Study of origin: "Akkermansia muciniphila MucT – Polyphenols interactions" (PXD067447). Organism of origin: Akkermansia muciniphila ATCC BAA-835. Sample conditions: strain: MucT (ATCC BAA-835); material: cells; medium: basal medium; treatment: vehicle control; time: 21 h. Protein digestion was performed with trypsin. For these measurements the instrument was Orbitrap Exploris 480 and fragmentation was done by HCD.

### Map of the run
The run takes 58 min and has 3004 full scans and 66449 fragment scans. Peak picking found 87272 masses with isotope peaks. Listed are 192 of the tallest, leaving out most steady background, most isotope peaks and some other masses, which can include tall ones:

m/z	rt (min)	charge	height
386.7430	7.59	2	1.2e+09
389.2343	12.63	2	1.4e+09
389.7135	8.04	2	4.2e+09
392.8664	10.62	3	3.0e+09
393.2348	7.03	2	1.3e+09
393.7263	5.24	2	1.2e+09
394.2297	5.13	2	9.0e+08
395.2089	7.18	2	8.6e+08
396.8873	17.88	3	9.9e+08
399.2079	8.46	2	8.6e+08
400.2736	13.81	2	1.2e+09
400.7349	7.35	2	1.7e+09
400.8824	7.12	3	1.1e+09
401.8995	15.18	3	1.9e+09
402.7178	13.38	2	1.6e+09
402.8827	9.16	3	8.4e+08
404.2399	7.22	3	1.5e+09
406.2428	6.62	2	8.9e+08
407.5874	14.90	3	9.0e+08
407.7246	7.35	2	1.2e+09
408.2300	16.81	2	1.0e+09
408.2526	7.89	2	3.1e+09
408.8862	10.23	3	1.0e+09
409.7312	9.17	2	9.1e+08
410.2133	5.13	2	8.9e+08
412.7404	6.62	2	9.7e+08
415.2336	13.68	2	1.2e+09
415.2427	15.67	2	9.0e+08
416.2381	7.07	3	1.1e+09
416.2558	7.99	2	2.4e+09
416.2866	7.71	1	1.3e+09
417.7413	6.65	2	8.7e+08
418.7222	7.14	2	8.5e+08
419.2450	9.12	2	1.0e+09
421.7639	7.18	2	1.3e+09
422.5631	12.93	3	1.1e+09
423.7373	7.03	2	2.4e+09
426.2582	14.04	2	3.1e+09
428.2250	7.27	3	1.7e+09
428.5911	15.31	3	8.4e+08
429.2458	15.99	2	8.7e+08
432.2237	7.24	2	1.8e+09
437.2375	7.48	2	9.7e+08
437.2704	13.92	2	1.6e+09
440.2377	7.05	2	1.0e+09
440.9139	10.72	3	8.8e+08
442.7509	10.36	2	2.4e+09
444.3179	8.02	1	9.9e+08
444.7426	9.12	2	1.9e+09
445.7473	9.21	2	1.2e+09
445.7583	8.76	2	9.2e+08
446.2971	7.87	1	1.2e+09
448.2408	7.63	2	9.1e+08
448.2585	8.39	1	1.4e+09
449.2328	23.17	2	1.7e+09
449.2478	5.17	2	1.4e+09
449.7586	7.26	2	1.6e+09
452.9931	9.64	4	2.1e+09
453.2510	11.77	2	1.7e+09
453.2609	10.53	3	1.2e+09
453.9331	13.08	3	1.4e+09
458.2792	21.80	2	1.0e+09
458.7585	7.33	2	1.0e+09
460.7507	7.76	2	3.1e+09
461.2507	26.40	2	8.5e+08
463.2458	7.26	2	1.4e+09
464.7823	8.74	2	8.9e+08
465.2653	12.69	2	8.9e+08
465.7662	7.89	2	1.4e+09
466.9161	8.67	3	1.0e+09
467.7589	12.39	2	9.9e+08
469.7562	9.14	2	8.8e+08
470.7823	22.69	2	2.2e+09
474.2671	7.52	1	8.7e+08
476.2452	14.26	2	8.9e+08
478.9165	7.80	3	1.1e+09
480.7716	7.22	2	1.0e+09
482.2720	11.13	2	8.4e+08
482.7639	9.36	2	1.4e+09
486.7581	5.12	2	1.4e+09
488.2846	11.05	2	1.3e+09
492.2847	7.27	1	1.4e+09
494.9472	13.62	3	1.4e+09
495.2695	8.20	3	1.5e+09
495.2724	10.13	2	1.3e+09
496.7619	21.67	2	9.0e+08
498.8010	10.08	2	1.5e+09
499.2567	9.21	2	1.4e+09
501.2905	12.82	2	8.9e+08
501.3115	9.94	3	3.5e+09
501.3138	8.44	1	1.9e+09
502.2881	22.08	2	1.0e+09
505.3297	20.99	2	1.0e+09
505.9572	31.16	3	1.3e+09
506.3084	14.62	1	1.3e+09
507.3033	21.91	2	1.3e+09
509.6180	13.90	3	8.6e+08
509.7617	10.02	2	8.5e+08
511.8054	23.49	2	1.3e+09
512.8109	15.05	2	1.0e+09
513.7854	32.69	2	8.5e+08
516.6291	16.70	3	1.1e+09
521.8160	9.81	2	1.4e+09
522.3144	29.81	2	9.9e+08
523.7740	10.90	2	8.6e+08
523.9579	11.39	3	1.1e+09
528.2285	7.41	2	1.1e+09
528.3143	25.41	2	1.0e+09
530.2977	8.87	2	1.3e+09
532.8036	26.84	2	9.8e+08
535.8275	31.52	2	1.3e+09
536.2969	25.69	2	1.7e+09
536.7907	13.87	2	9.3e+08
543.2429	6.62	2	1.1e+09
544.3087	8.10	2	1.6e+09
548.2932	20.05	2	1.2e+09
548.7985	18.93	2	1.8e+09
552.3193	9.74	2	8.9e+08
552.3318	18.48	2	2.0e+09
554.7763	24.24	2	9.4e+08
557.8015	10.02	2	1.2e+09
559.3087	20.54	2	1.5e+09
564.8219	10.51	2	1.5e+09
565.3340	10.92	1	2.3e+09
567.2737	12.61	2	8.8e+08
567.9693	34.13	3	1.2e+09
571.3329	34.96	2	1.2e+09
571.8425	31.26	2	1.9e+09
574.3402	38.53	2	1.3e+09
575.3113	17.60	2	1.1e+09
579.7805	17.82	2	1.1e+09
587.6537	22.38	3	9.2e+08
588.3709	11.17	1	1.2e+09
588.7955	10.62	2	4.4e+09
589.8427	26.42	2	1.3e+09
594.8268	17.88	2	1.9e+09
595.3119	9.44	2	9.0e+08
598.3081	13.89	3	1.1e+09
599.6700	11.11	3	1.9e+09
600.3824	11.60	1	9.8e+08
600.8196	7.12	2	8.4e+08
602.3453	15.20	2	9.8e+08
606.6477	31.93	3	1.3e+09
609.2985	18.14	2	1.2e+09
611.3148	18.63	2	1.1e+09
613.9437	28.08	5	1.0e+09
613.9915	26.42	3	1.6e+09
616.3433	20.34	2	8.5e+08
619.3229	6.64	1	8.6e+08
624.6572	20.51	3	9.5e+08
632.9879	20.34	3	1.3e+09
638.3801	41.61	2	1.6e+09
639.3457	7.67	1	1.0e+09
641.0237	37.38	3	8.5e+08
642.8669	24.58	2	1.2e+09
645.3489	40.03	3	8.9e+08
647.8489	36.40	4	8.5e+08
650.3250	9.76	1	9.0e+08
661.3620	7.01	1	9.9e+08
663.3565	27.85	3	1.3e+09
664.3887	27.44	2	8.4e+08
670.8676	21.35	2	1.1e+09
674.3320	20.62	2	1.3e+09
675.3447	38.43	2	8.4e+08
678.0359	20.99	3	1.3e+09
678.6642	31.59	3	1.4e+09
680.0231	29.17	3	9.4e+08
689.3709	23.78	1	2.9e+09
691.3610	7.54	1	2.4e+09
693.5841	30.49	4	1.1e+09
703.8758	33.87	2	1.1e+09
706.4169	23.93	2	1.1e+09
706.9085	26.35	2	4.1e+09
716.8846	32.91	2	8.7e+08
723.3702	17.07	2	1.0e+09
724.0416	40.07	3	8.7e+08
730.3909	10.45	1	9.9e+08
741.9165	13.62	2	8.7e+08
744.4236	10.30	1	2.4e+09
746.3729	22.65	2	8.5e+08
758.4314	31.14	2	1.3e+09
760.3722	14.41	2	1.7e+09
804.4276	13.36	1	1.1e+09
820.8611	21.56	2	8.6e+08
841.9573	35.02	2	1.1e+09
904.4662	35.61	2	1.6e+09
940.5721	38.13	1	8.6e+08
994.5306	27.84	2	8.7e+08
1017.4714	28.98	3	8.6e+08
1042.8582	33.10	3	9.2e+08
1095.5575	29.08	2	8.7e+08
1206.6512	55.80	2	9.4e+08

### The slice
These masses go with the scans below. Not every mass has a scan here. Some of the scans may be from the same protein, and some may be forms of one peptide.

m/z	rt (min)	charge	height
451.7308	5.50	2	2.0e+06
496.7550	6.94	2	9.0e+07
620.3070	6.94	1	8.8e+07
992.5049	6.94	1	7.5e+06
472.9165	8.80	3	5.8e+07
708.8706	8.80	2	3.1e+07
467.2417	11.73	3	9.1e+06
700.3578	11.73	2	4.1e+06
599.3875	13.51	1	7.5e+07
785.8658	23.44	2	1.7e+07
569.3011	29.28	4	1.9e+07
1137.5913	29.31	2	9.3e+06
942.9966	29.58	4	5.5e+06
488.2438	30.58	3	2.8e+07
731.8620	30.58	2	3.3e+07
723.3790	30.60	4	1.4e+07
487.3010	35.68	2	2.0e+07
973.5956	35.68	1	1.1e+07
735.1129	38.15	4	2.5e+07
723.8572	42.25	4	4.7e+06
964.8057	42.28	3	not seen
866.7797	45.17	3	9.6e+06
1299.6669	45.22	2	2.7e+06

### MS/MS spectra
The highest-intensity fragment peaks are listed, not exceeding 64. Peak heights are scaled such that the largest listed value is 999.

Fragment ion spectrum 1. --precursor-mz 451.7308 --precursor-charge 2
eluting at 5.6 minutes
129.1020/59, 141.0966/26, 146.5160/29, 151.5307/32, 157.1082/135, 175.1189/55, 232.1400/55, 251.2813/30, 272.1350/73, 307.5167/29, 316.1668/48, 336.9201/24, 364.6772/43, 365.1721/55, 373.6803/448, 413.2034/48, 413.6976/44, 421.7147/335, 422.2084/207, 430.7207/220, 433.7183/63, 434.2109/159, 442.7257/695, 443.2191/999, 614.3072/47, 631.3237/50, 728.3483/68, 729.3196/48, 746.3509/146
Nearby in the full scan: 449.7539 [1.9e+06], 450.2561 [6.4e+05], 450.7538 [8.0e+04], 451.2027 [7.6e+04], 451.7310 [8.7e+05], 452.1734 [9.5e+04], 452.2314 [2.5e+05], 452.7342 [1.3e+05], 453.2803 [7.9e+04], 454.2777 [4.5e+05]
Matches:
1. RDNREGR (95%)
Labelled peaks:
129.1020/59 "?", 141.0966/26 "?", 146.5160/29 "?", 151.5307/32 "?", 157.1082/135 "y1-H2O+", 175.1189/55 "y1+", 232.1400/55 "y2+", 251.2813/30 "?", 272.1350/73 "b2+", 307.5167/29 "?", 316.1668/48 "y5++", 336.9201/24 "?", 364.6772/43 "b6++", 365.1721/55 "?", 373.6803/448 "y6++", 413.2034/48 "?", 413.6976/44 "?", 421.7147/335 "?", 422.2084/207 "?", 430.7207/220 "?", 433.7183/63 "?", 434.2109/159 "?", 442.7257/695 "prec-H2O++", 443.2191/999 "prec-NH3++", 614.3072/47 "?", 631.3237/50 "y5+", 728.3483/68 "b6+", 729.3196/48 "y6-NH3+", 746.3509/146 "y6+"

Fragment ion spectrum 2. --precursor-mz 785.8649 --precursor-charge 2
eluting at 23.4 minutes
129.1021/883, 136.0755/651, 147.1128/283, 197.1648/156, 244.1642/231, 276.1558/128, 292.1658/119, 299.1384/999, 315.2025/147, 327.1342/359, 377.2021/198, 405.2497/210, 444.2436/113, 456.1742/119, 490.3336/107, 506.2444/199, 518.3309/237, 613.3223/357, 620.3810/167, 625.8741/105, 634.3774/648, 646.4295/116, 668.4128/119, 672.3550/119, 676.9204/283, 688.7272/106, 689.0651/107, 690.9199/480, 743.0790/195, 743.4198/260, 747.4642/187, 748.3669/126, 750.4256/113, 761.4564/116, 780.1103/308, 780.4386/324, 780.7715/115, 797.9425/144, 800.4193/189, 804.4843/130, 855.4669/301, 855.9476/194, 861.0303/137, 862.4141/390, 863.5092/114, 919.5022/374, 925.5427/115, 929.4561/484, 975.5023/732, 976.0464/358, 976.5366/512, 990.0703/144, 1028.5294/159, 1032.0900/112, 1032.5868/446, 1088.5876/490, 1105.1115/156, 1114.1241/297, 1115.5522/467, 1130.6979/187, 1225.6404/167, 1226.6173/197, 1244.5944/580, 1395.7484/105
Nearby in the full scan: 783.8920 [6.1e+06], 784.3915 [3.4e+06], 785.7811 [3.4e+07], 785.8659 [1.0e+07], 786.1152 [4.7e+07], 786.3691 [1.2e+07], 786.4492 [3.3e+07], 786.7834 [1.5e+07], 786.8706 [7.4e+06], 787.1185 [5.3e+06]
Matches:
1. YYESVEQEVEAPK (99%)
Labelled peaks:
129.1021/883 "y1-H2O+", 136.0755/651 "Y immonium", 147.1128/283 "y1+", 197.1648/156 "?", 244.1642/231 "y2+", 276.1558/128 "?", 292.1658/119 "?", 299.1384/999 "a2+", 315.2025/147 "y3+", 327.1342/359 "b2+", 377.2021/198 "?", 405.2497/210 "?", 444.2436/113 "y4+", 456.1742/119 "b3+", 490.3336/107 "?", 506.2444/199 "y9-NH3++", 518.3309/237 "?", 613.3223/357 "?", 620.3810/167 "?", 625.8741/105 "?", 634.3774/648 "?", 646.4295/116 "?", 668.4128/119 "?", 672.3550/119 "y6+", 676.9204/283 "?", 688.7272/106 "?", 689.0651/107 "?", 690.9199/480 "?", 743.0790/195 "?", 743.4198/260 "?", 747.4642/187 "?", 748.3669/126 "?", 750.4256/113 "?", 761.4564/116 "?", 780.1103/308 "?", 780.4386/324 "?", 780.7715/115 "?", 797.9425/144 "?", 800.4193/189 "y7+", 804.4843/130 "?", 855.4669/301 "?", 855.9476/194 "?", 861.0303/137 "?", 862.4141/390 "?", 863.5092/114 "?", 919.5022/374 "?", 925.5427/115 "?", 929.4561/484 "y8+", 975.5023/732 "?", 976.0464/358 "?", 976.5366/512 "?", 990.0703/144 "?", 1028.5294/159 "y9+", 1032.0900/112 "?", 1032.5868/446 "?", 1088.5876/490 "?", 1105.1115/156 "?", 1114.1241/297 "?", 1115.5522/467 "y10+", 1130.6979/187 "?", 1225.6404/167 "?", 1226.6173/197 "?", 1244.5944/580 "y11+", 1395.7484/105 "?"
Looks chimeric with: KYLLKDKAGIHIINLEETEK [z=3] - y2+ 276.16, b2+ 292.17, y3+ 377.20, b3+ 405.25, b4+ 518.33, b5+ 646.43, y6+ 748.37, b6+ 761.46, y7+ 862.41, y8+ 975.50, y9+ 1088.59, b10+ 1130.70, y10+ 1225.64, y12+ 1395.75

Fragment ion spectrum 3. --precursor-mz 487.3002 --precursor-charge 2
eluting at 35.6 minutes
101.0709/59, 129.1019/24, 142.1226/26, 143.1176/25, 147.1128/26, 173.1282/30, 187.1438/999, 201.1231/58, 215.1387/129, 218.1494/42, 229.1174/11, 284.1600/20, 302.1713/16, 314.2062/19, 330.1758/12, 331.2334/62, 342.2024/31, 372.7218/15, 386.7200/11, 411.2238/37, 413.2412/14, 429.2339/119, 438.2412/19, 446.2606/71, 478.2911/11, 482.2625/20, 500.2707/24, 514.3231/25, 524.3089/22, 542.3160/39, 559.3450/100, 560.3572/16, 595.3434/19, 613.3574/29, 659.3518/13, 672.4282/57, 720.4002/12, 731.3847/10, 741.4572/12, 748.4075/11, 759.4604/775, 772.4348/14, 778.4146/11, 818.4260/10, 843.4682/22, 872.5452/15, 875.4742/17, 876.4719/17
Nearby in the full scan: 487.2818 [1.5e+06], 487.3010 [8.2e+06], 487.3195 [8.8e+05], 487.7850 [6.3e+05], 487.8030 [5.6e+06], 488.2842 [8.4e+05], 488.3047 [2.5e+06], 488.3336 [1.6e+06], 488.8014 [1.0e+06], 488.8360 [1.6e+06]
Matches:
1. TISLLDLAK (99%)
Labelled peaks:
101.0709/59 "?", 129.1019/24 "y1-H2O+", 142.1226/26 "?", 143.1176/25 "?", 147.1128/26 "y1+", 173.1282/30 "?", 187.1438/999 "a2+", 201.1231/58 "y2-NH3+", 215.1387/129 "b2+", 218.1494/42 "y2+", 229.1174/11 "int. LD", 284.1600/20 "b3-H2O+", 302.1713/16 "b3+", 314.2062/19 "y3-NH3+", 330.1758/12 "?", 331.2334/62 "y3+", 342.2024/31 "int. LLD", 372.7218/15 "?", 386.7200/11 "?", 411.2238/37 "?", 413.2412/14 "int. LDLA", 429.2339/119 "y4-NH3+", 438.2412/19 "?", 446.2606/71 "y4+", 478.2911/11 "prec-H2O++", 482.2625/20 "?", 500.2707/24 "?", 514.3231/25 "?", 524.3089/22 "?", 542.3160/39 "y5-NH3+", 559.3450/100 "y5+", 560.3572/16 "?", 595.3434/19 "?", 613.3574/29 "?", 659.3518/13 "?", 672.4282/57 "y6+", 720.4002/12 "?", 731.3847/10 "?", 741.4572/12 "y7-H2O+", 748.4075/11 "?", 759.4604/775 "y7+", 772.4348/14 "?", 778.4146/11 "?", 818.4260/10 "?", 843.4682/22 "?", 872.5452/15 "y8+", 875.4742/17 "?", 876.4719/17 "?"

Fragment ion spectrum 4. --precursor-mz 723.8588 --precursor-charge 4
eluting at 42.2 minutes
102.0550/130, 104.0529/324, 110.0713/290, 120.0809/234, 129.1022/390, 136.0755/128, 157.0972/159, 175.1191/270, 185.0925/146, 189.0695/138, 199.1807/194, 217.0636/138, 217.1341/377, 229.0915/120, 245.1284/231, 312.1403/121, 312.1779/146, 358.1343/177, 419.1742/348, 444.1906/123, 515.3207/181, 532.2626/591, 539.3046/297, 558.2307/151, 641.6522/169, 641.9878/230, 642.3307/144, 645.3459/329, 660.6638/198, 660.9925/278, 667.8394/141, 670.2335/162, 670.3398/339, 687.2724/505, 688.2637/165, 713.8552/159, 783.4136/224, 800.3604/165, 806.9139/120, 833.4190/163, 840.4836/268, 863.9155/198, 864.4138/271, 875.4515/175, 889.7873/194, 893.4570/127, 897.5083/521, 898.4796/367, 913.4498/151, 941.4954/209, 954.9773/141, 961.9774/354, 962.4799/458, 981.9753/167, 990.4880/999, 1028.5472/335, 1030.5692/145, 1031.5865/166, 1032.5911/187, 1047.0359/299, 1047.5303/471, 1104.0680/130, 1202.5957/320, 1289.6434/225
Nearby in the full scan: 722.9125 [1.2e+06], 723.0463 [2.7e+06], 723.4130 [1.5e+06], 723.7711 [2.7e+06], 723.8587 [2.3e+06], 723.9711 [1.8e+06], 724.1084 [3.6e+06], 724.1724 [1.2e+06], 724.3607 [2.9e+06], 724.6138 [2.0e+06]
Matches:
1. [Delta:H(2)C(2)]-CSLNNELIGPVNWHGYQSALMNLHR (85%)
Labelled peaks:
102.0550/130 "E immonium", 104.0529/324 "M immonium", 110.0713/290 "H immonium", 120.0809/234 "?", 129.1022/390 "?", 136.0755/128 "Y immonium", 157.0972/159 "?", 175.1191/270 "y1+", 185.0925/146 "?", 189.0695/138 "a2+", 199.1807/194 "?", 217.0636/138 "b2+", 217.1341/377 "?", 229.0915/120 "?", 245.1284/231 "?", 312.1403/121 "b3-H2O+", 312.1779/146 "y2+", 358.1343/177 "int. NNE", 419.1742/348 "?", 444.1906/123 "b4+", 515.3207/181 "?", 532.2626/591 "?", 539.3046/297 "y4+", 558.2307/151 "b5+", 641.6522/169 "y16+++", 641.9878/230 "y16+++ M+1", 642.3307/144 "?", 645.3459/329 "?", 660.6638/198 "y17+++", 660.9925/278 "y17+++ M+1", 667.8394/141 "?", 670.2335/162 "?", 670.3398/339 "y5+", 687.2724/505 "b6+", 688.2637/165 "?", 713.8552/159 "y12++", 783.4136/224 "?", 800.3604/165 "b7+", 806.9139/120 "?", 833.4190/163 "?", 840.4836/268 "?", 863.9155/198 "y14++", 864.4138/271 "y14++ M+1", 875.4515/175 "?", 889.7873/194 "?", 893.4570/127 "?", 897.5083/521 "?", 898.4796/367 "?", 913.4498/151 "b8+", 941.4954/209 "y8+", 954.9773/141 "?", 961.9774/354 "y16++", 962.4799/458 "y16++ M+1", 981.9753/167 "y17-NH3++", 990.4880/999 "y17++", 1028.5472/335 "?", 1030.5692/145 "?", 1031.5865/166 "?", 1032.5911/187 "?", 1047.0359/299 "y18++", 1047.5303/471 "y18++ M+1", 1104.0680/130 "?", 1202.5957/320 "?", 1289.6434/225 "y11+"

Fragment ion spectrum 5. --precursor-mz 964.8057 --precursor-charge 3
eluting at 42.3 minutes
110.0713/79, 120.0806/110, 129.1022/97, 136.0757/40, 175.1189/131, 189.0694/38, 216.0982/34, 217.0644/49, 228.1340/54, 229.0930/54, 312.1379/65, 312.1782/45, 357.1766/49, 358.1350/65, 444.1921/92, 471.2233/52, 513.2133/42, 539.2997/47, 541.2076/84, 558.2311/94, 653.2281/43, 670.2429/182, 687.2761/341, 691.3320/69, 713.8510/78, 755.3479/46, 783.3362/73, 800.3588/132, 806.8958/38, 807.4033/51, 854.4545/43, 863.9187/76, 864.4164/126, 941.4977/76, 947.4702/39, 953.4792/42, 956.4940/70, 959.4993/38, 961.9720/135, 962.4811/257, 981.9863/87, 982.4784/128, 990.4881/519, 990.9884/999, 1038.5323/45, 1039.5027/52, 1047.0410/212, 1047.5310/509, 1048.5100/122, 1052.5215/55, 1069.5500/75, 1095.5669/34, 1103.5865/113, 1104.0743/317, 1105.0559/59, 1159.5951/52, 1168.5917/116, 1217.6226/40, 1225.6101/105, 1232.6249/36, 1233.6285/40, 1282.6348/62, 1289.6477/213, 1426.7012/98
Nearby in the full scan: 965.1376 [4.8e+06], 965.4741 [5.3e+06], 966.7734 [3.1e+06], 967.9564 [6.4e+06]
The same neutral mass as scan 4, in a different charge state and at about the same time. The peaks in common include that scan's y4+, y8+, y11+, y12++, y14++, y16++, y17++ and y18++.
Matches:
1. [Delta:H(2)C(2)]-CSLNNELIGPVNWHGYQSALMNLHR (60%)
Labelled peaks:
110.0713/79 "H immonium", 120.0806/110 "?", 129.1022/97 "?", 136.0757/40 "Y immonium", 175.1189/131 "y1+", 189.0694/38 "a2+", 216.0982/34 "int. QS", 217.0644/49 "b2+", 228.1340/54 "int. LN", 229.0930/54 "int. NN", 312.1379/65 "b3-H2O+", 312.1782/45 "y2+", 357.1766/49 "int. NEL", 358.1350/65 "int. NNE", 444.1921/92 "b4+", 471.2233/52 "int. LNNE", 513.2133/42 "?", 539.2997/47 "y4+", 541.2076/84 "b5-NH3+", 558.2311/94 "b5+", 653.2281/43 "?", 670.2429/182 "b6-NH3+", 687.2761/341 "b6+", 691.3320/69 "int. PVNWHG", 713.8510/78 "y12++", 755.3479/46 "?", 783.3362/73 "b7-NH3+", 800.3588/132 "b7+", 806.8958/38 "y13++", 807.4033/51 "y13++ M+1", 854.4545/43 "y7+", 863.9187/76 "y14++", 864.4164/126 "y14++ M+1", 941.4977/76 "y8+", 947.4702/39 "?", 953.4792/42 "y16-NH3++", 956.4940/70 "?", 959.4993/38 "?", 961.9720/135 "y16++", 962.4811/257 "y16++ M+1", 981.9863/87 "y17-NH3++", 982.4784/128 "?", 990.4881/519 "y17++", 990.9884/999 "y17++ M+1", 1038.5323/45 "y18-NH3++", 1039.5027/52 "?", 1047.0410/212 "y18++", 1047.5310/509 "?", 1048.5100/122 "?", 1052.5215/55 "y9-NH3+", 1069.5500/75 "y9+", 1095.5669/34 "?", 1103.5865/113 "y19++", 1104.0743/317 "?", 1105.0559/59 "?", 1159.5951/52 "y20-NH3++", 1168.5917/116 "?", 1217.6226/40 "?", 1225.6101/105 "?", 1232.6249/36 "y10+", 1233.6285/40 "y10+ M+1", 1282.6348/62 "?", 1289.6477/213 "y11+", 1426.7012/98 "y12+"

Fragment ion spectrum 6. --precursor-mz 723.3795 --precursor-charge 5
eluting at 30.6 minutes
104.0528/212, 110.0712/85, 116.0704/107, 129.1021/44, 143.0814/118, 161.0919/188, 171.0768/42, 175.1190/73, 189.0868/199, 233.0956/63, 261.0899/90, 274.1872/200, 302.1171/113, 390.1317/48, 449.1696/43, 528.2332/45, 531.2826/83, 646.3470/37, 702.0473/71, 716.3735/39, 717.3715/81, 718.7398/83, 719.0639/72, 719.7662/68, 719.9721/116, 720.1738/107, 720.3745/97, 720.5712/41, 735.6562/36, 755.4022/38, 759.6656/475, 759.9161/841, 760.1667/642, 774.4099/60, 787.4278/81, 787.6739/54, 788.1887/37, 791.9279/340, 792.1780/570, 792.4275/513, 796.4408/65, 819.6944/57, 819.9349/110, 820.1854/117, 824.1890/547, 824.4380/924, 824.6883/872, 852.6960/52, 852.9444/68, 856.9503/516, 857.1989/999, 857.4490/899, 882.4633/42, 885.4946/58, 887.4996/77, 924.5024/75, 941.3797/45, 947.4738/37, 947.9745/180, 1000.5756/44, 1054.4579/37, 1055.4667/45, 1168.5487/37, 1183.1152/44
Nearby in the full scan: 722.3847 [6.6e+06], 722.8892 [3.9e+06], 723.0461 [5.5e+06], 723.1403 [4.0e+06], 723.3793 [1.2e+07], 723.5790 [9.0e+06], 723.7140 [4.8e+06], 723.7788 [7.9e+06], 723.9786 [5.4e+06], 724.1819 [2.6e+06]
Matches:
1. STMEEPTEGLRVELRPVDSGLAALHQEVQKHR (90%)
Labelled peaks:
104.0528/212 "M immonium", 110.0712/85 "H immonium", 116.0704/107 "?", 129.1021/44 "?", 143.0814/118 "?", 161.0919/188 "a2+", 171.0768/42 "b2-H2O+", 175.1190/73 "y1+", 189.0868/199 "b2+", 233.0956/63 "?", 261.0899/90 "?", 274.1872/200 "?", 302.1171/113 "b3-H2O+", 390.1317/48 "?", 449.1696/43 "b4+", 528.2332/45 "?", 531.2826/83 "y8++", 646.3470/37 "?", 702.0473/71 "?", 716.3735/39 "?", 717.3715/81 "?", 718.7398/83 "y19+++", 719.0639/72 "?", 719.7662/68 "?", 719.9721/116 "prec-NH3^5", 720.1738/107 "prec-NH3^5 M+1", 720.3745/97 "prec-NH3^5 M+2", 720.5712/41 "prec-NH3^5 M+3", 735.6562/36 "?", 755.4022/38 "?", 759.6656/475 "?", 759.9161/841 "?", 760.1667/642 "?", 774.4099/60 "?", 787.4278/81 "y14++", 787.6739/54 "?", 788.1887/37 "?", 791.9279/340 "?", 792.1780/570 "?", 792.4275/513 "?", 796.4408/65 "y6+", 819.6944/57 "?", 819.9349/110 "?", 820.1854/117 "?", 824.1890/547 "?", 824.4380/924 "?", 824.6883/872 "?", 852.6960/52 "?", 852.9444/68 "?", 856.9503/516 "?", 857.1989/999 "?", 857.4490/899 "?", 882.4633/42 "?", 885.4946/58 "?", 887.4996/77 "?", 924.5024/75 "y7+", 941.3797/45 "?", 947.4738/37 "?", 947.9745/180 "?", 1000.5756/44 "?", 1054.4579/37 "?", 1055.4667/45 "?", 1168.5487/37 "?", 1183.1152/44 "?"

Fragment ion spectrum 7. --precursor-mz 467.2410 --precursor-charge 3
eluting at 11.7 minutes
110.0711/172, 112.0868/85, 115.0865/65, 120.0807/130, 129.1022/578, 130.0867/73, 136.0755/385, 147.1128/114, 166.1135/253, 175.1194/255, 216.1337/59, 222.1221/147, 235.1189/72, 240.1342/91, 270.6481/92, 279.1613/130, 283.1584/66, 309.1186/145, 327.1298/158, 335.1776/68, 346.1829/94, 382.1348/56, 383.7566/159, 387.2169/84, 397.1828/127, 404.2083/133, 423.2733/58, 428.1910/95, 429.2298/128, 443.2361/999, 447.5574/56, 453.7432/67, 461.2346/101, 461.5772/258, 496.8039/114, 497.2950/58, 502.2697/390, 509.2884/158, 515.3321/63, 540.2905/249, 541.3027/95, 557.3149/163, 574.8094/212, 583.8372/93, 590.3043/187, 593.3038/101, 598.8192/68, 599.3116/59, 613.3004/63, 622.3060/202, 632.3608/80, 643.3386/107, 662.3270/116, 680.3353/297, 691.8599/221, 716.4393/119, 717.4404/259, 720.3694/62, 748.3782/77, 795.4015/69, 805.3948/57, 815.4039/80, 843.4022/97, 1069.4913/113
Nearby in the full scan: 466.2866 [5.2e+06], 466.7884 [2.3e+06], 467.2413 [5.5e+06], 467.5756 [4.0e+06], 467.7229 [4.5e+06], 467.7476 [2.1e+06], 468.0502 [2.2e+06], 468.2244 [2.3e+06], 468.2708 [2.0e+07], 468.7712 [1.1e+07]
Matches:
1. [Gln->pyro-Glu]-QERPVSYPERR (99%)
Labelled peaks:
110.0711/172 "?", 112.0868/85 "R-NH3 immonium", 115.0865/65 "?", 120.0807/130 "?", 129.1022/578 "?", 130.0867/73 "?", 136.0755/385 "Y immonium", 147.1128/114 "?", 166.1135/253 "y2++", 175.1194/255 "y1+", 216.1337/59 "?", 222.1221/147 "y3-NH3++", 235.1189/72 "?", 240.1342/91 "?", 270.6481/92 "y4-NH3++", 279.1613/130 "y4++", 283.1584/66 "?", 309.1186/145 "?", 327.1298/158 "?", 335.1776/68 "?", 346.1829/94 "?", 382.1348/56 "?", 383.7566/159 "?", 387.2169/84 "y9+++", 397.1828/127 "b3+", 404.2083/133 "y6++", 423.2733/58 "?", 428.1910/95 "?", 429.2298/128 "?", 443.2361/999 "y3-NH3+", 447.5574/56 "?", 453.7432/67 "y7++", 461.2346/101 "prec-H2O+++", 461.5772/258 "?", 496.8039/114 "?", 497.2950/58 "?", 502.2697/390 "y8++", 509.2884/158 "?", 515.3321/63 "?", 540.2905/249 "y4-NH3+", 541.3027/95 "?", 557.3149/163 "y4+", 574.8094/212 "?", 583.8372/93 "?", 590.3043/187 "?", 593.3038/101 "b5+", 598.8192/68 "?", 599.3116/59 "?", 613.3004/63 "b10++", 622.3060/202 "?", 632.3608/80 "?", 643.3386/107 "?", 662.3270/116 "b6-H2O+", 680.3353/297 "b6+", 691.8599/221 "?", 716.4393/119 "?", 717.4404/259 "?", 720.3694/62 "?", 748.3782/77 "?", 795.4015/69 "?", 805.3948/57 "?", 815.4039/80 "a7+", 843.4022/97 "b7+", 1069.4913/113 "b9+"
Looks chimeric with: EGGTFPGGGR [z=2] - y4+ 346.18, y6+ 590.30, y8+ 748.38, y9+ 805.39

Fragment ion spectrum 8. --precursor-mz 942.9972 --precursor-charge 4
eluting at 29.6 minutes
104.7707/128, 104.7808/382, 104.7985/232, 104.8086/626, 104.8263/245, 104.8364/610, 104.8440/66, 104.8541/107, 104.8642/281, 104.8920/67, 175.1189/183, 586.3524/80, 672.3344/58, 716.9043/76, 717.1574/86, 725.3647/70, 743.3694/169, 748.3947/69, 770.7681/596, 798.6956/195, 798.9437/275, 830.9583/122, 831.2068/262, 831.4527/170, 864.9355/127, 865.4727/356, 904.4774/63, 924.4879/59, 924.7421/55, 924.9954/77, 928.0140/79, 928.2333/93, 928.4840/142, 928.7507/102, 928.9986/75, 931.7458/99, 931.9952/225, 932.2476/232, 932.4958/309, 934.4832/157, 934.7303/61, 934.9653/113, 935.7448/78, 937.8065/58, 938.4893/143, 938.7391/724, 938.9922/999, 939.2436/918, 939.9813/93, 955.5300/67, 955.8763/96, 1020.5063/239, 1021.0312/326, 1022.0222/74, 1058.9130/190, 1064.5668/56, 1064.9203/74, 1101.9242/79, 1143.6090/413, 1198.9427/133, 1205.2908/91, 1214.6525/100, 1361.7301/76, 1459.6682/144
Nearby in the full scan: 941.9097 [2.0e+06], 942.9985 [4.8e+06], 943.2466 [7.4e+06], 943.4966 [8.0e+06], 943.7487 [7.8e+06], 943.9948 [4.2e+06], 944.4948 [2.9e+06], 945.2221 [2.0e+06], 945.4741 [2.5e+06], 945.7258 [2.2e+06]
Compared with scan 6, the neutral mass is about 156.10 Da heavier. Recurring here: that scan's y1+. Shifted by that mass, divided by the ion's charge: scan 6's y14++ to 865.47 (y15++ here), y19+++ to 770.77 (y20+++ here).
Matches:
1. STMEEPTEGLRVELRPVDSGLAALHQEVQKHRR (60%)
Labelled peaks:
104.7707/128 "?", 104.7808/382 "?", 104.7985/232 "?", 104.8086/626 "?", 104.8263/245 "?", 104.8364/610 "?", 104.8440/66 "?", 104.8541/107 "?", 104.8642/281 "?", 104.8920/67 "?", 175.1189/183 "y1+", 586.3524/80 "?", 672.3344/58 "?", 716.9043/76 "?", 717.1574/86 "?", 725.3647/70 "?", 743.3694/169 "?", 748.3947/69 "?", 770.7681/596 "y20+++", 798.6956/195 "?", 798.9437/275 "?", 830.9583/122 "?", 831.2068/262 "?", 831.4527/170 "?", 864.9355/127 "b15++", 865.4727/356 "y15++", 904.4774/63 "?", 924.4879/59 "?", 924.7421/55 "?", 924.9954/77 "?", 928.0140/79 "?", 928.2333/93 "?", 928.4840/142 "?", 928.7507/102 "?", 928.9986/75 "?", 931.7458/99 "?", 931.9952/225 "?", 932.2476/232 "?", 932.4958/309 "?", 934.4832/157 "?", 934.7303/61 "?", 934.9653/113 "?", 935.7448/78 "?", 937.8065/58 "?", 938.4893/143 "prec-H2O++++", 938.7391/724 "prec-NH3++++", 938.9922/999 "prec-NH3++++ M+1", 939.2436/918 "prec-NH3++++ M+2", 939.9813/93 "?", 955.5300/67 "y25+++", 955.8763/96 "?", 1020.5063/239 "b18++", 1021.0312/326 "?", 1022.0222/74 "?", 1058.9130/190 "?", 1064.5668/56 "?", 1064.9203/74 "?", 1101.9242/79 "?", 1143.6090/413 "?", 1198.9427/133 "b32+++", 1205.2908/91 "?", 1214.6525/100 "?", 1361.7301/76 "?", 1459.6682/144 "b13+"

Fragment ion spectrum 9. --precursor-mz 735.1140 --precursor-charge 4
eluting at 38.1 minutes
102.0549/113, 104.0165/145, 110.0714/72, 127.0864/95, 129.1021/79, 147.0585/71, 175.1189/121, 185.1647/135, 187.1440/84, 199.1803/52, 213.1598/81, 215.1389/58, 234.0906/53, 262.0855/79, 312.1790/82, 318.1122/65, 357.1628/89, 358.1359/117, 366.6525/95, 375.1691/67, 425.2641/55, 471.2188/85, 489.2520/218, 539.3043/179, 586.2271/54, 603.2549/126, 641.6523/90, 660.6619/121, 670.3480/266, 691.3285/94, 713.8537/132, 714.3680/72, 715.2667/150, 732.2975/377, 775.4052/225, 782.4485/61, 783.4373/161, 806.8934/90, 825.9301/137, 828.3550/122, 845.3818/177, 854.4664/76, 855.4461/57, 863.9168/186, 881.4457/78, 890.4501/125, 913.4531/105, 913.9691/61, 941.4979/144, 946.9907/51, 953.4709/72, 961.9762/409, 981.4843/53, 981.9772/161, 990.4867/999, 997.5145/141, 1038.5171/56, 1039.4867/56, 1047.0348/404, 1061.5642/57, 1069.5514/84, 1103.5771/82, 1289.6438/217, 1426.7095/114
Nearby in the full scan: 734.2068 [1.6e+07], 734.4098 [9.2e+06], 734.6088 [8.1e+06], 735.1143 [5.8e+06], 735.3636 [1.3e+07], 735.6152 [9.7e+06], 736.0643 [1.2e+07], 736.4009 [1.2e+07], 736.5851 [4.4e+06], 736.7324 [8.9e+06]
Relative to scan 4, this peptide measures about 45.02 Da heavier. The peaks in common include scan 4's y11+, y12++, y14++, y16++, y16+++, y17++, y17+++ and y18++. Moved by the same mass: that scan's b2+ to 262.09, b5+ to 603.25, b6+ to 732.30, b7+ to 845.38.
Matches:
1. C[Propionamide]SLNNELIGPVNWHGYQSALMNLHR (75%)
Labelled peaks:
102.0549/113 "E immonium", 104.0165/145 "?", 110.0714/72 "H immonium", 127.0864/95 "?", 129.1021/79 "?", 147.0585/71 "a1+", 175.1189/121 "y1+", 185.1647/135 "?", 187.1440/84 "?", 199.1803/52 "?", 213.1598/81 "?", 215.1389/58 "?", 234.0906/53 "a2+", 262.0855/79 "b2+", 312.1790/82 "y2+", 318.1122/65 "?", 357.1628/89 "b3-H2O+", 358.1359/117 "int. NNE", 366.6525/95 "?", 375.1691/67 "b3+", 425.2641/55 "y3+", 471.2188/85 "int. LNNE", 489.2520/218 "?", 539.3043/179 "y4+", 586.2271/54 "b5-NH3+", 603.2549/126 "b5+", 641.6523/90 "y16+++", 660.6619/121 "y17+++", 670.3480/266 "y5+", 691.3285/94 "int. PVNWHG", 713.8537/132 "y12++", 714.3680/72 "?", 715.2667/150 "b6-NH3+", 732.2975/377 "b6+", 775.4052/225 "?", 782.4485/61 "?", 783.4373/161 "?", 806.8934/90 "y13++", 825.9301/137 "?", 828.3550/122 "b7-NH3+", 845.3818/177 "b7+", 854.4664/76 "y7+", 855.4461/57 "?", 863.9168/186 "y14++", 881.4457/78 "?", 890.4501/125 "?", 913.4531/105 "y15++", 913.9691/61 "?", 941.4979/144 "y8+", 946.9907/51 "?", 953.4709/72 "y16-NH3++", 961.9762/409 "y16++", 981.4843/53 "y17-H2O++", 981.9772/161 "y17-NH3++", 990.4867/999 "y17++", 997.5145/141 "?", 1038.5171/56 "y18-NH3++", 1039.4867/56 "?", 1047.0348/404 "y18++", 1061.5642/57 "?", 1069.5514/84 "y9+", 1103.5771/82 "y19++", 1289.6438/217 "y11+", 1426.7095/114 "y12+"

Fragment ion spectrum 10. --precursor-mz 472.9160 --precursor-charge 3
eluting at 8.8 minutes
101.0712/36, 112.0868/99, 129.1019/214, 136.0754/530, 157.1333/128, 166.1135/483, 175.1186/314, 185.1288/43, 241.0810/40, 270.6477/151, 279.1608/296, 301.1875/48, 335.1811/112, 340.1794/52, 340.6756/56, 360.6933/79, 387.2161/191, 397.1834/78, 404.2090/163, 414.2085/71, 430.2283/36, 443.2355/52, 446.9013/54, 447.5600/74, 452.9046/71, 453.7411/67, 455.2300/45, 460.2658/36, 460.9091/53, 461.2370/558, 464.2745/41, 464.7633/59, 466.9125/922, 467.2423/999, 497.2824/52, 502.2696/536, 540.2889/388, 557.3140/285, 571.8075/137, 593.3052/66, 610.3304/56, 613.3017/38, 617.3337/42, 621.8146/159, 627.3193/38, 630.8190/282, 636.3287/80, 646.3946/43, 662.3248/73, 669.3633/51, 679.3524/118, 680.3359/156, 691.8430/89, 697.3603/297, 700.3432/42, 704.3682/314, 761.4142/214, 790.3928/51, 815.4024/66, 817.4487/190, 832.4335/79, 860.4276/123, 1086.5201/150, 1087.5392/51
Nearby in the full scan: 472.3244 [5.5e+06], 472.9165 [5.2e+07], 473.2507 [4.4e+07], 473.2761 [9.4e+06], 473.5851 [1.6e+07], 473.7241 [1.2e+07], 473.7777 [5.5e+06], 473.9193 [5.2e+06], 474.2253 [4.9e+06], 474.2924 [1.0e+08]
Compared with scan 7, this peptide measures about 17.03 Da heavier. Shared peaks include that scan's y1+, y2++, y4+, y4++, y6++, y7++, y8++ and y9+++. Shifted by that mass: that scan's b3+ to 414.21, b5+ to 610.33, b6+ to 697.36, b7+ to 860.43, b9+ to 1086.52.
Matches:
1. QERPVSYPERR (99%)
Labelled peaks:
101.0712/36 "a1+", 112.0868/99 "R-NH3 immonium", 129.1019/214 "?", 136.0754/530 "Y immonium", 157.1333/128 "?", 166.1135/483 "y2++", 175.1186/314 "y1+", 185.1288/43 "?", 241.0810/40 "b2-NH3+", 270.6477/151 "y4-NH3++", 279.1608/296 "y4++", 301.1875/48 "?", 335.1811/112 "y8+++", 340.1794/52 "b6-H2O++", 340.6756/56 "?", 360.6933/79 "y5++", 387.2161/191 "y9+++", 397.1834/78 "b3-NH3+", 404.2090/163 "y6++", 414.2085/71 "b3+", 430.2283/36 "y10+++", 443.2355/52 "y3-NH3+", 446.9013/54 "?", 447.5600/74 "?", 452.9046/71 "?", 453.7411/67 "y7++", 455.2300/45 "?", 460.2658/36 "y3+", 460.9091/53 "?", 461.2370/558 "?", 464.2745/41 "?", 464.7633/59 "?", 466.9125/922 "prec-H2O+++", 467.2423/999 "prec-NH3+++", 497.2824/52 "?", 502.2696/536 "y8++", 540.2889/388 "y4-NH3+", 557.3140/285 "y4+", 571.8075/137 "y9-NH3++", 593.3052/66 "b5-NH3+", 610.3304/56 "b5+", 613.3017/38 "b10-NH3++", 617.3337/42 "?", 621.8146/159 "b10++", 627.3193/38 "?", 630.8190/282 "?", 636.3287/80 "y10-NH3++", 646.3946/43 "?", 662.3248/73 "?", 669.3633/51 "a6+", 679.3524/118 "b6-H2O+", 680.3359/156 "b6-NH3+", 691.8430/89 "?", 697.3603/297 "b6+", 700.3432/42 "?", 704.3682/314 "?", 761.4142/214 "?", 790.3928/51 "?", 815.4024/66 "?", 817.4487/190 "?", 832.4335/79 "a7+", 860.4276/123 "b7+", 1086.5201/150 "b9+", 1087.5392/51 "?"

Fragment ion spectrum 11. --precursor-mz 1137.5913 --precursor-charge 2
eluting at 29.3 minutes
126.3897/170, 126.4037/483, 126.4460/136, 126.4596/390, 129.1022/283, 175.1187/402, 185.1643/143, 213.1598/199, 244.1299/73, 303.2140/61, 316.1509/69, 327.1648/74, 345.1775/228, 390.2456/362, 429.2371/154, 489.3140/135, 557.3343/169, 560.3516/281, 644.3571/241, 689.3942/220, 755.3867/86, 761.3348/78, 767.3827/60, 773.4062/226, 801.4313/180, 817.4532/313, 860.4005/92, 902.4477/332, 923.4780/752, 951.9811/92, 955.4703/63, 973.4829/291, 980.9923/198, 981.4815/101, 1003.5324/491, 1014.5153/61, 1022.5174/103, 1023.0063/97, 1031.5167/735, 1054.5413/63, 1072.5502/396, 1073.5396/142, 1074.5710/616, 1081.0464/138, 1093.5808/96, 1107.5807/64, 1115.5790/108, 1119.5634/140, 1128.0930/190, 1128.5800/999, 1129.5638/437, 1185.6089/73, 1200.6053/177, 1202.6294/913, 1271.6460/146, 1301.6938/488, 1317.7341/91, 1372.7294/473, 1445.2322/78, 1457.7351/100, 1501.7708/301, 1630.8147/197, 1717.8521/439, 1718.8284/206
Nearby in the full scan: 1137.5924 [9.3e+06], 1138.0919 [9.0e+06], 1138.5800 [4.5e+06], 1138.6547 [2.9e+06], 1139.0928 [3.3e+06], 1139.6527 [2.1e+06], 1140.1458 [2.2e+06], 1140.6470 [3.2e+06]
Matches:
1. IVTDKSEEAVQAWQEAVSKR (99%)
Labelled peaks:
126.3897/170 "?", 126.4037/483 "?", 126.4460/136 "?", 126.4596/390 "?", 129.1022/283 "?", 175.1187/402 "y1+", 185.1643/143 "a2+", 213.1598/199 "b2+", 244.1299/73 "int. DK", 303.2140/61 "y2+", 316.1509/69 "int. VTD", 327.1648/74 "int. TDK-H2O", 345.1775/228 "int. TDK", 390.2456/362 "y3+", 429.2371/154 "b4+", 489.3140/135 "y4+", 557.3343/169 "b5+", 560.3516/281 "y5+", 644.3571/241 "b6+", 689.3942/220 "y6+", 755.3867/86 "b7-H2O+", 761.3348/78 "?", 767.3827/60 "?", 773.4062/226 "b7+", 801.4313/180 "?", 817.4532/313 "y7+", 860.4005/92 "?", 902.4477/332 "b8+", 923.4780/752 "y16++", 951.9811/92 "?", 955.4703/63 "b9-H2O+", 973.4829/291 "b9+", 980.9923/198 "y17++", 981.4815/101 "?", 1003.5324/491 "y8+", 1014.5153/61 "?", 1022.5174/103 "y18-H2O++", 1023.0063/97 "y18-NH3++", 1031.5167/735 "y18++", 1054.5413/63 "b10-H2O+", 1072.5502/396 "b10+", 1073.5396/142 "?", 1074.5710/616 "y9+", 1081.0464/138 "y19++", 1093.5808/96 "?", 1107.5807/64 "?", 1115.5790/108 "?", 1119.5634/140 "?", 1128.0930/190 "?", 1128.5800/999 "prec-H2O++", 1129.5638/437 "?", 1185.6089/73 "y10-NH3+", 1200.6053/177 "b11+", 1202.6294/913 "y10+", 1271.6460/146 "b12+", 1301.6938/488 "y11+", 1317.7341/91 "?", 1372.7294/473 "y12+", 1445.2322/78 "?", 1457.7351/100 "b13+", 1501.7708/301 "y13+", 1630.8147/197 "y14+", 1717.8521/439 "y15+", 1718.8284/206 "?"

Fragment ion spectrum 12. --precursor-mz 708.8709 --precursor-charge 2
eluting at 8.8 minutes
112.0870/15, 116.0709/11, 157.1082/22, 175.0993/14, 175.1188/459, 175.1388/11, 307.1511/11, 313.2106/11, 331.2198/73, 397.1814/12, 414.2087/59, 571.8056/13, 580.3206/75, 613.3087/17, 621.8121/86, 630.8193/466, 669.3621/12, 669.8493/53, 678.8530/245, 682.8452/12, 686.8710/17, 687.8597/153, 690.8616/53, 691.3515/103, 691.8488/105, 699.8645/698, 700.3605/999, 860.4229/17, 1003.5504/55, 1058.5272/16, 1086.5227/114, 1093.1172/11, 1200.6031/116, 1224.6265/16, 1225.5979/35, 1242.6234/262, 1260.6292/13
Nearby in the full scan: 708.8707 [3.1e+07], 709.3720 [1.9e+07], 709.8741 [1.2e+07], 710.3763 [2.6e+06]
The same neutral mass as scan 10, in a different charge state and at about the same time. The peaks in common include scan 10's b3+, b7+, b9+, b10++ and y1+.
Matches:
1. QERPVSYPERR (95%)
Labelled peaks:
112.0870/15 "R-NH3 immonium", 116.0709/11 "?", 157.1082/22 "y1-H2O+", 175.0993/14 "?", 175.1188/459 "y1+", 175.1388/11 "?", 307.1511/11 "?", 313.2106/11 "y2-H2O+", 331.2198/73 "y2+", 397.1814/12 "b3-NH3+", 414.2087/59 "b3+", 571.8056/13 "y9-NH3++", 580.3206/75 "y9++", 613.3087/17 "?", 621.8121/86 "b10++", 630.8193/466 "?", 669.3621/12 "?", 669.8493/53 "?", 678.8530/245 "?", 682.8452/12 "?", 686.8710/17 "?", 687.8597/153 "?", 690.8616/53 "?", 691.3515/103 "?", 691.8488/105 "?", 699.8645/698 "prec-H2O++", 700.3605/999 "prec-NH3++", 860.4229/17 "b7+", 1003.5504/55 "?", 1058.5272/16 "a9+", 1086.5227/114 "b9+", 1093.1172/11 "?", 1200.6031/116 "?", 1224.6265/16 "?", 1225.5979/35 "b10-NH3+", 1242.6234/262 "b10+", 1260.6292/13 "?"

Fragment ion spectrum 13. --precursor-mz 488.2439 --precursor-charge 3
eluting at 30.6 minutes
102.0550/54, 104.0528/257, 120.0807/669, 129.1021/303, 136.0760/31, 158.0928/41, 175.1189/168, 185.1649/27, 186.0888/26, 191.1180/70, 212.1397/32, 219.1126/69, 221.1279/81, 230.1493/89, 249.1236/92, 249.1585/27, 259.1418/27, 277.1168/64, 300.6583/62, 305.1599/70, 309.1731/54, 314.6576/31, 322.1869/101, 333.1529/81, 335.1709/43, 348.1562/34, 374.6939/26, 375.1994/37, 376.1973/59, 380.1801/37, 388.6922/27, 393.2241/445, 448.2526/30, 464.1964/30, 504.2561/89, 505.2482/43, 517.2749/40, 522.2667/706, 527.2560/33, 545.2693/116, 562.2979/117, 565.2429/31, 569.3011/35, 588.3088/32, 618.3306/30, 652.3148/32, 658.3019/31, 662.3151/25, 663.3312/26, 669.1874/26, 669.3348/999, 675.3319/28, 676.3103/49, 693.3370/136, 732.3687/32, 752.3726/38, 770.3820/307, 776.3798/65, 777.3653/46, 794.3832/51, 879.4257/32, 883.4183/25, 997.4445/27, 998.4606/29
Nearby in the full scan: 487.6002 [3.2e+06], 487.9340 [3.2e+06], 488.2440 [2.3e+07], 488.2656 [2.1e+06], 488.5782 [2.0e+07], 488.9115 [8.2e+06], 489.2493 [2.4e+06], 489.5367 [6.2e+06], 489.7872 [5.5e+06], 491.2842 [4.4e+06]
Matches:
1. TKFANMTFEAFR (90%)
2. KTFANMTFEAFR (5%)
These differ by one swap of neighbours.
Labelled peaks (first sequence):
102.0550/54 "E immonium", 104.0528/257 "M immonium", 120.0807/669 "F immonium", 129.1021/303 "?", 136.0760/31 "?", 158.0928/41 "y1-NH3+", 175.1189/168 "y1+", 185.1649/27 "?", 186.0888/26 "int. AN", 191.1180/70 "int. FA-CO", 212.1397/32 "b2-H2O+", 219.1126/69 "int. FA", 221.1279/81 "int. TF-CO", 230.1493/89 "b2+", 249.1236/92 "int. TF", 249.1585/27 "?", 259.1418/27 "?", 277.1168/64 "int. FE", 300.6583/62 "?", 305.1599/70 "y2-NH3+", 309.1731/54 "?", 314.6576/31 "?", 322.1869/101 "y2+", 333.1529/81 "int. FAN", 335.1709/43 "y5++", 348.1562/34 "int. FEA", 374.6939/26 "?", 375.1994/37 "?", 376.1973/59 "y3-NH3+", 380.1801/37 "?", 388.6922/27 "b7-H2O++", 393.2241/445 "y3+", 448.2526/30 "b4+", 464.1964/30 "int. FANM", 504.2561/89 "y4-H2O+", 505.2482/43 "?", 517.2749/40 "?", 522.2667/706 "y4+", 527.2560/33 "?", 545.2693/116 "b5-NH3+", 562.2979/117 "b5+", 565.2429/31 "?", 569.3011/35 "?", 588.3088/32 "?", 618.3306/30 "?", 652.3148/32 "?", 658.3019/31 "?", 662.3151/25 "?", 663.3312/26 "?", 669.1874/26 "?", 669.3348/999 "y5+", 675.3319/28 "b6-H2O+", 676.3103/49 "b6-NH3+", 693.3370/136 "b6+", 732.3687/32 "?", 752.3726/38 "y6-H2O+", 770.3820/307 "y6+", 776.3798/65 "b7-H2O+", 777.3653/46 "b7-NH3+", 794.3832/51 "b7+", 879.4257/32 "?", 883.4183/25 "y7-H2O+", 997.4445/27 "?", 998.4606/29 "?"

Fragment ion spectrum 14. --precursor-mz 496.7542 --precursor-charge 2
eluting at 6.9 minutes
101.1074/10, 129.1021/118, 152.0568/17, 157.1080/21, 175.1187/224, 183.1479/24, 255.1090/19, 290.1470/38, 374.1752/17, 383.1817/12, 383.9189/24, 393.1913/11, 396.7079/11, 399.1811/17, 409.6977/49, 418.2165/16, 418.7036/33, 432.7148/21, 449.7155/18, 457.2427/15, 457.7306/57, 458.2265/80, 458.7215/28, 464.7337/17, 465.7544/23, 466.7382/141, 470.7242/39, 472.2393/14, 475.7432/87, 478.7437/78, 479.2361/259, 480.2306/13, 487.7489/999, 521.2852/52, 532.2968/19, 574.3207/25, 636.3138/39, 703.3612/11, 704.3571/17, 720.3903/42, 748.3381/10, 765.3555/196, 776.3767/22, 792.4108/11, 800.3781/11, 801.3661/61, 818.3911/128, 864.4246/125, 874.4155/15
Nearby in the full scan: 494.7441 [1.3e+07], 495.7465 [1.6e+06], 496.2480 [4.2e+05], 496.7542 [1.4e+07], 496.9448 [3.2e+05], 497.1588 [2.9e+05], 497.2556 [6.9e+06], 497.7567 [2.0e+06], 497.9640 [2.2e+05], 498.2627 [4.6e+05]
Matches:
1. RFNREDR (99%)
Labelled peaks:
101.1074/10 "?", 129.1021/118 "?", 152.0568/17 "?", 157.1080/21 "y1-H2O+", 175.1187/224 "y1+", 183.1479/24 "?", 255.1090/19 "?", 290.1470/38 "y2+", 374.1752/17 "?", 383.1817/12 "?", 383.9189/24 "?", 393.1913/11 "?", 396.7079/11 "?", 399.1811/17 "?", 409.6977/49 "b6++", 418.2165/16 "b3+", 418.7036/33 "y6++", 432.7148/21 "?", 449.7155/18 "?", 457.2427/15 "?", 457.7306/57 "?", 458.2265/80 "?", 458.7215/28 "?", 464.7337/17 "?", 465.7544/23 "?", 466.7382/141 "?", 470.7242/39 "?", 472.2393/14 "?", 475.7432/87 "?", 478.7437/78 "?", 479.2361/259 "?", 480.2306/13 "?", 487.7489/999 "prec-H2O++", 521.2852/52 "?", 532.2968/19 "?", 574.3207/25 "b4+", 636.3138/39 "?", 703.3612/11 "b5+", 704.3571/17 "?", 720.3903/42 "?", 748.3381/10 "?", 765.3555/196 "?", 776.3767/22 "?", 792.4108/11 "?", 800.3781/11 "b6-H2O+", 801.3661/61 "b6-NH3+", 818.3911/128 "b6+", 864.4246/125 "?", 874.4155/15 "?"

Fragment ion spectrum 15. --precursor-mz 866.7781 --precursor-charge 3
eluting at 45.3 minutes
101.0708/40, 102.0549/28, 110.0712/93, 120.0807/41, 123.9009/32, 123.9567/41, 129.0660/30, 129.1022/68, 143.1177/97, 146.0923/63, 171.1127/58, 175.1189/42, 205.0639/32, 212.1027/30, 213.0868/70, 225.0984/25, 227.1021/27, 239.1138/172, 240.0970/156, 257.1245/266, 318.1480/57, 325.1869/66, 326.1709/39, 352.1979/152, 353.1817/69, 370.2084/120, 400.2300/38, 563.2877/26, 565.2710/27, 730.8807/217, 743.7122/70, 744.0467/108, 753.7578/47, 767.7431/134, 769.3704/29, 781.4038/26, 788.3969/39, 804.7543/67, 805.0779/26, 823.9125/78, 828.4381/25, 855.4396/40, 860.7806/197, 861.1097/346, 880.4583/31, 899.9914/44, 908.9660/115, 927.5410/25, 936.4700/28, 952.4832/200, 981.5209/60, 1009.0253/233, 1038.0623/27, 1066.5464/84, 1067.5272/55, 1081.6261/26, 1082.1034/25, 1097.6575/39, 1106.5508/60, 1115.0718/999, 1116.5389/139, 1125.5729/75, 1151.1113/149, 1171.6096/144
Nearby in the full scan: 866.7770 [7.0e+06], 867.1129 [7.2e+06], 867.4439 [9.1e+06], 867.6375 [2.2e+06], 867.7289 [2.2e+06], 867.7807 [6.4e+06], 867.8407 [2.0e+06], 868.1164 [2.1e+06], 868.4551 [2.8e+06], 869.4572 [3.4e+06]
Matches:
1. QQIPDLSGLADFQFGPAWARPGAR (99%)
Labelled peaks:
101.0708/40 "a1+", 102.0549/28 "?", 110.0712/93 "?", 120.0807/41 "F immonium", 123.9009/32 "?", 123.9567/41 "?", 129.0660/30 "int. GA", 129.1022/68 "?", 143.1177/97 "int. GL-CO", 146.0923/63 "?", 171.1127/58 "int. GL", 175.1189/42 "y1+", 205.0639/32 "?", 212.1027/30 "?", 213.0868/70 "int. PD", 225.0984/25 "?", 227.1021/27 "?", 239.1138/172 "b2-H2O+", 240.0970/156 "b2-NH3+", 257.1245/266 "b2+", 318.1480/57 "?", 325.1869/66 "?", 326.1709/39 "int. IPD", 352.1979/152 "b3-H2O+", 353.1817/69 "b3-NH3+", 370.2084/120 "b3+", 400.2300/38 "y4+", 563.2877/26 "?", 565.2710/27 "?", 730.8807/217 "y13++", 743.7122/70 "y21+++", 744.0467/108 "y21+++ M+1", 753.7578/47 "?", 767.7431/134 "?", 769.3704/29 "?", 781.4038/26 "y22+++", 788.3969/39 "y14++", 804.7543/67 "?", 805.0779/26 "?", 823.9125/78 "y15++", 828.4381/25 "?", 855.4396/40 "?", 860.7806/197 "prec-H2O+++", 861.1097/346 "prec-NH3+++", 880.4583/31 "y16++", 899.9914/44 "?", 908.9660/115 "y17++", 927.5410/25 "?", 936.4700/28 "?", 952.4832/200 "y18++", 981.5209/60 "?", 1009.0253/233 "y19++", 1038.0623/27 "?", 1066.5464/84 "y20++", 1067.5272/55 "?", 1081.6261/26 "?", 1082.1034/25 "?", 1097.6575/39 "?", 1106.5508/60 "y21-NH3++", 1115.0718/999 "y21++", 1116.5389/139 "?", 1125.5729/75 "?", 1151.1113/149 "?", 1171.6096/144 "y22++"

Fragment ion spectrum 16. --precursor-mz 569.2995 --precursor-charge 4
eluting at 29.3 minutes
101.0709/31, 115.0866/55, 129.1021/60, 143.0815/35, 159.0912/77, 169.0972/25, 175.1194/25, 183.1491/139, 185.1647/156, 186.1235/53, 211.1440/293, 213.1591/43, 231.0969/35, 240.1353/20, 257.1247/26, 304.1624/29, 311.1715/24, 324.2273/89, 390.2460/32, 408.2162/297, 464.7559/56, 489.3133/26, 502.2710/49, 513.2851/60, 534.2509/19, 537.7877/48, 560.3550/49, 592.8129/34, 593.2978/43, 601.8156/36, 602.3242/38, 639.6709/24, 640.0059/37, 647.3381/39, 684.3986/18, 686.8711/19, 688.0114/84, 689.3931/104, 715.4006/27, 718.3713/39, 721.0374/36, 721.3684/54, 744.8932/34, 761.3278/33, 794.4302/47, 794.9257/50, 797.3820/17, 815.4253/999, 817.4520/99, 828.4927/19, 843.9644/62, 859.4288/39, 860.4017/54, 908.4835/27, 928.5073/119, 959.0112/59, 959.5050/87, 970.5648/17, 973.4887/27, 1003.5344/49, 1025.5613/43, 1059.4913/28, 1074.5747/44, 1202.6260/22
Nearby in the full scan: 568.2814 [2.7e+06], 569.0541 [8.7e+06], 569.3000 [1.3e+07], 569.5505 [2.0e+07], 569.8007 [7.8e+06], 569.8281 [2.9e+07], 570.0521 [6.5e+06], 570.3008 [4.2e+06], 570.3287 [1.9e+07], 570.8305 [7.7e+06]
Same neutral mass as scan 11, at another charge and at about the same time. The peaks in common include that scan's y3+, y4+, y5+, y6+, y7+, y8+, y9+ and y10+.
Matches:
1. IVTDKSEEAVQAWQEAVSKR (99%)
Labelled peaks:
101.0709/31 "Q immonium", 115.0866/55 "?", 129.1021/60 "?", 143.0815/35 "?", 159.0912/77 "W immonium", 169.0972/25 "?", 175.1194/25 "y1+", 183.1491/139 "?", 185.1647/156 "a2+", 186.1235/53 "?", 211.1440/293 "?", 213.1591/43 "b2+", 231.0969/35 "?", 240.1353/20 "?", 257.1247/26 "?", 304.1624/29 "?", 311.1715/24 "?", 324.2273/89 "?", 390.2460/32 "y3+", 408.2162/297 "?", 464.7559/56 "?", 489.3133/26 "y4+", 502.2710/49 "y8++", 513.2851/60 "?", 534.2509/19 "?", 537.7877/48 "y9++", 560.3550/49 "y5+", 592.8129/34 "y10-H2O++", 593.2978/43 "y10-NH3++", 601.8156/36 "y10++", 602.3242/38 "?", 639.6709/24 "?", 640.0059/37 "?", 647.3381/39 "?", 684.3986/18 "?", 686.8711/19 "y12++", 688.0114/84 "y18+++", 689.3931/104 "y6+", 715.4006/27 "?", 718.3713/39 "?", 721.0374/36 "y19+++", 721.3684/54 "y19+++ M+1", 744.8932/34 "?", 761.3278/33 "?", 794.4302/47 "?", 794.9257/50 "?", 797.3820/17 "?", 815.4253/999 "?", 817.4520/99 "y7+", 828.4927/19 "?", 843.9644/62 "?", 859.4288/39 "y15++", 860.4017/54 "?", 908.4835/27 "?", 928.5073/119 "?", 959.0112/59 "?", 959.5050/87 "?", 970.5648/17 "?", 973.4887/27 "b9+", 1003.5344/49 "y8+", 1025.5613/43 "?", 1059.4913/28 "?", 1074.5747/44 "y9+", 1202.6260/22 "y10+"
Looks chimeric with: LPIPALTEER [z=2] - b2+ 211.14, y2+ 304.16, b3+ 324.23, y4+ 534.25, y5+ 647.34, y6+ 718.37, y7+ 815.43, y8+ 928.51, y9+ 1025.56

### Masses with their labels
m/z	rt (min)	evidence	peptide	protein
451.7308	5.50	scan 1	RDNREGR	Uncharacterized protein (B2UMG6)
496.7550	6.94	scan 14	RFNREDR	Uncharacterized protein (B2UMG6)
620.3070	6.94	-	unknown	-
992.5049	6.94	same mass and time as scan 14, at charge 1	RFNREDR	Uncharacterized protein (B2UMG6)
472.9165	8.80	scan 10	QERPVSYPERR	Uncharacterized protein (B2UMG6)
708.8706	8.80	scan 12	QERPVSYPERR	Uncharacterized protein (B2UMG6)
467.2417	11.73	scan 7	[Gln->pyro-Glu]-QERPVSYPERR	Uncharacterized protein (B2UMG6)
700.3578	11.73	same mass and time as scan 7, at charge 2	[Gln->pyro-Glu]-QERPVSYPERR	Uncharacterized protein (B2UMG6)
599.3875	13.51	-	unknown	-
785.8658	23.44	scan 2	YYESVEQEVEAPK	Uncharacterized protein (B2UMG6)
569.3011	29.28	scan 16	IVTDKSEEAVQAWQEAVSKR	Uncharacterized protein (B2UMG6)
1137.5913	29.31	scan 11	IVTDKSEEAVQAWQEAVSKR	Uncharacterized protein (B2UMG6)
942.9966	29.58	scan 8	STMEEPTEGLRVELRPVDSGLAALHQEVQKHRR (uncertain)	Uncharacterized protein (B2UMG6), if the peptide is right
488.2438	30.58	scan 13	TKFANMTFEAFR	Uncharacterized protein (B2UMG6)
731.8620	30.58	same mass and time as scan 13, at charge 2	TKFANMTFEAFR	Uncharacterized protein (B2UMG6)
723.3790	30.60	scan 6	STMEEPTEGLRVELRPVDSGLAALHQEVQKHR	Uncharacterized protein (B2UMG6)
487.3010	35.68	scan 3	TISLLDLAK	Uncharacterized protein (B2UMG6)
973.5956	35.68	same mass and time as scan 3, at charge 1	TISLLDLAK	Uncharacterized protein (B2UMG6)
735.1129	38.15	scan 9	C[Propionamide]SLNNELIGPVNWHGYQSALMNLHR (uncertain)	Uncharacterized protein (B2UMG6), if the peptide is right
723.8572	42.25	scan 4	[Delta:H(2)C(2)]-CSLNNELIGPVNWHGYQSALMNLHR	Uncharacterized protein (B2UMG6)
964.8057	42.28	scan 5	[Delta:H(2)C(2)]-CSLNNELIGPVNWHGYQSALMNLHR (uncertain)	Uncharacterized protein (B2UMG6), if the peptide is right
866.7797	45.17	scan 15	QQIPDLSGLADFQFGPAWARPGAR	Uncharacterized protein (B2UMG6)
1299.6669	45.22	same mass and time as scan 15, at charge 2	QQIPDLSGLADFQFGPAWARPGAR	Uncharacterized protein (B2UMG6)

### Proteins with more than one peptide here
- Scans 1, 2, 3, 4, 6, 7, 10, 11, 12, 13, 14, 15 and 16: 10 peptides of Uncharacterized protein (Amuc_1704, B2UMG6). These scans cover residues 13-47, 60-66, 82-88, 103-134, 136-144, 196-208, 217-253 and 256-275 of its 547 residues. Scans 5, 8 and 9 may belong here too.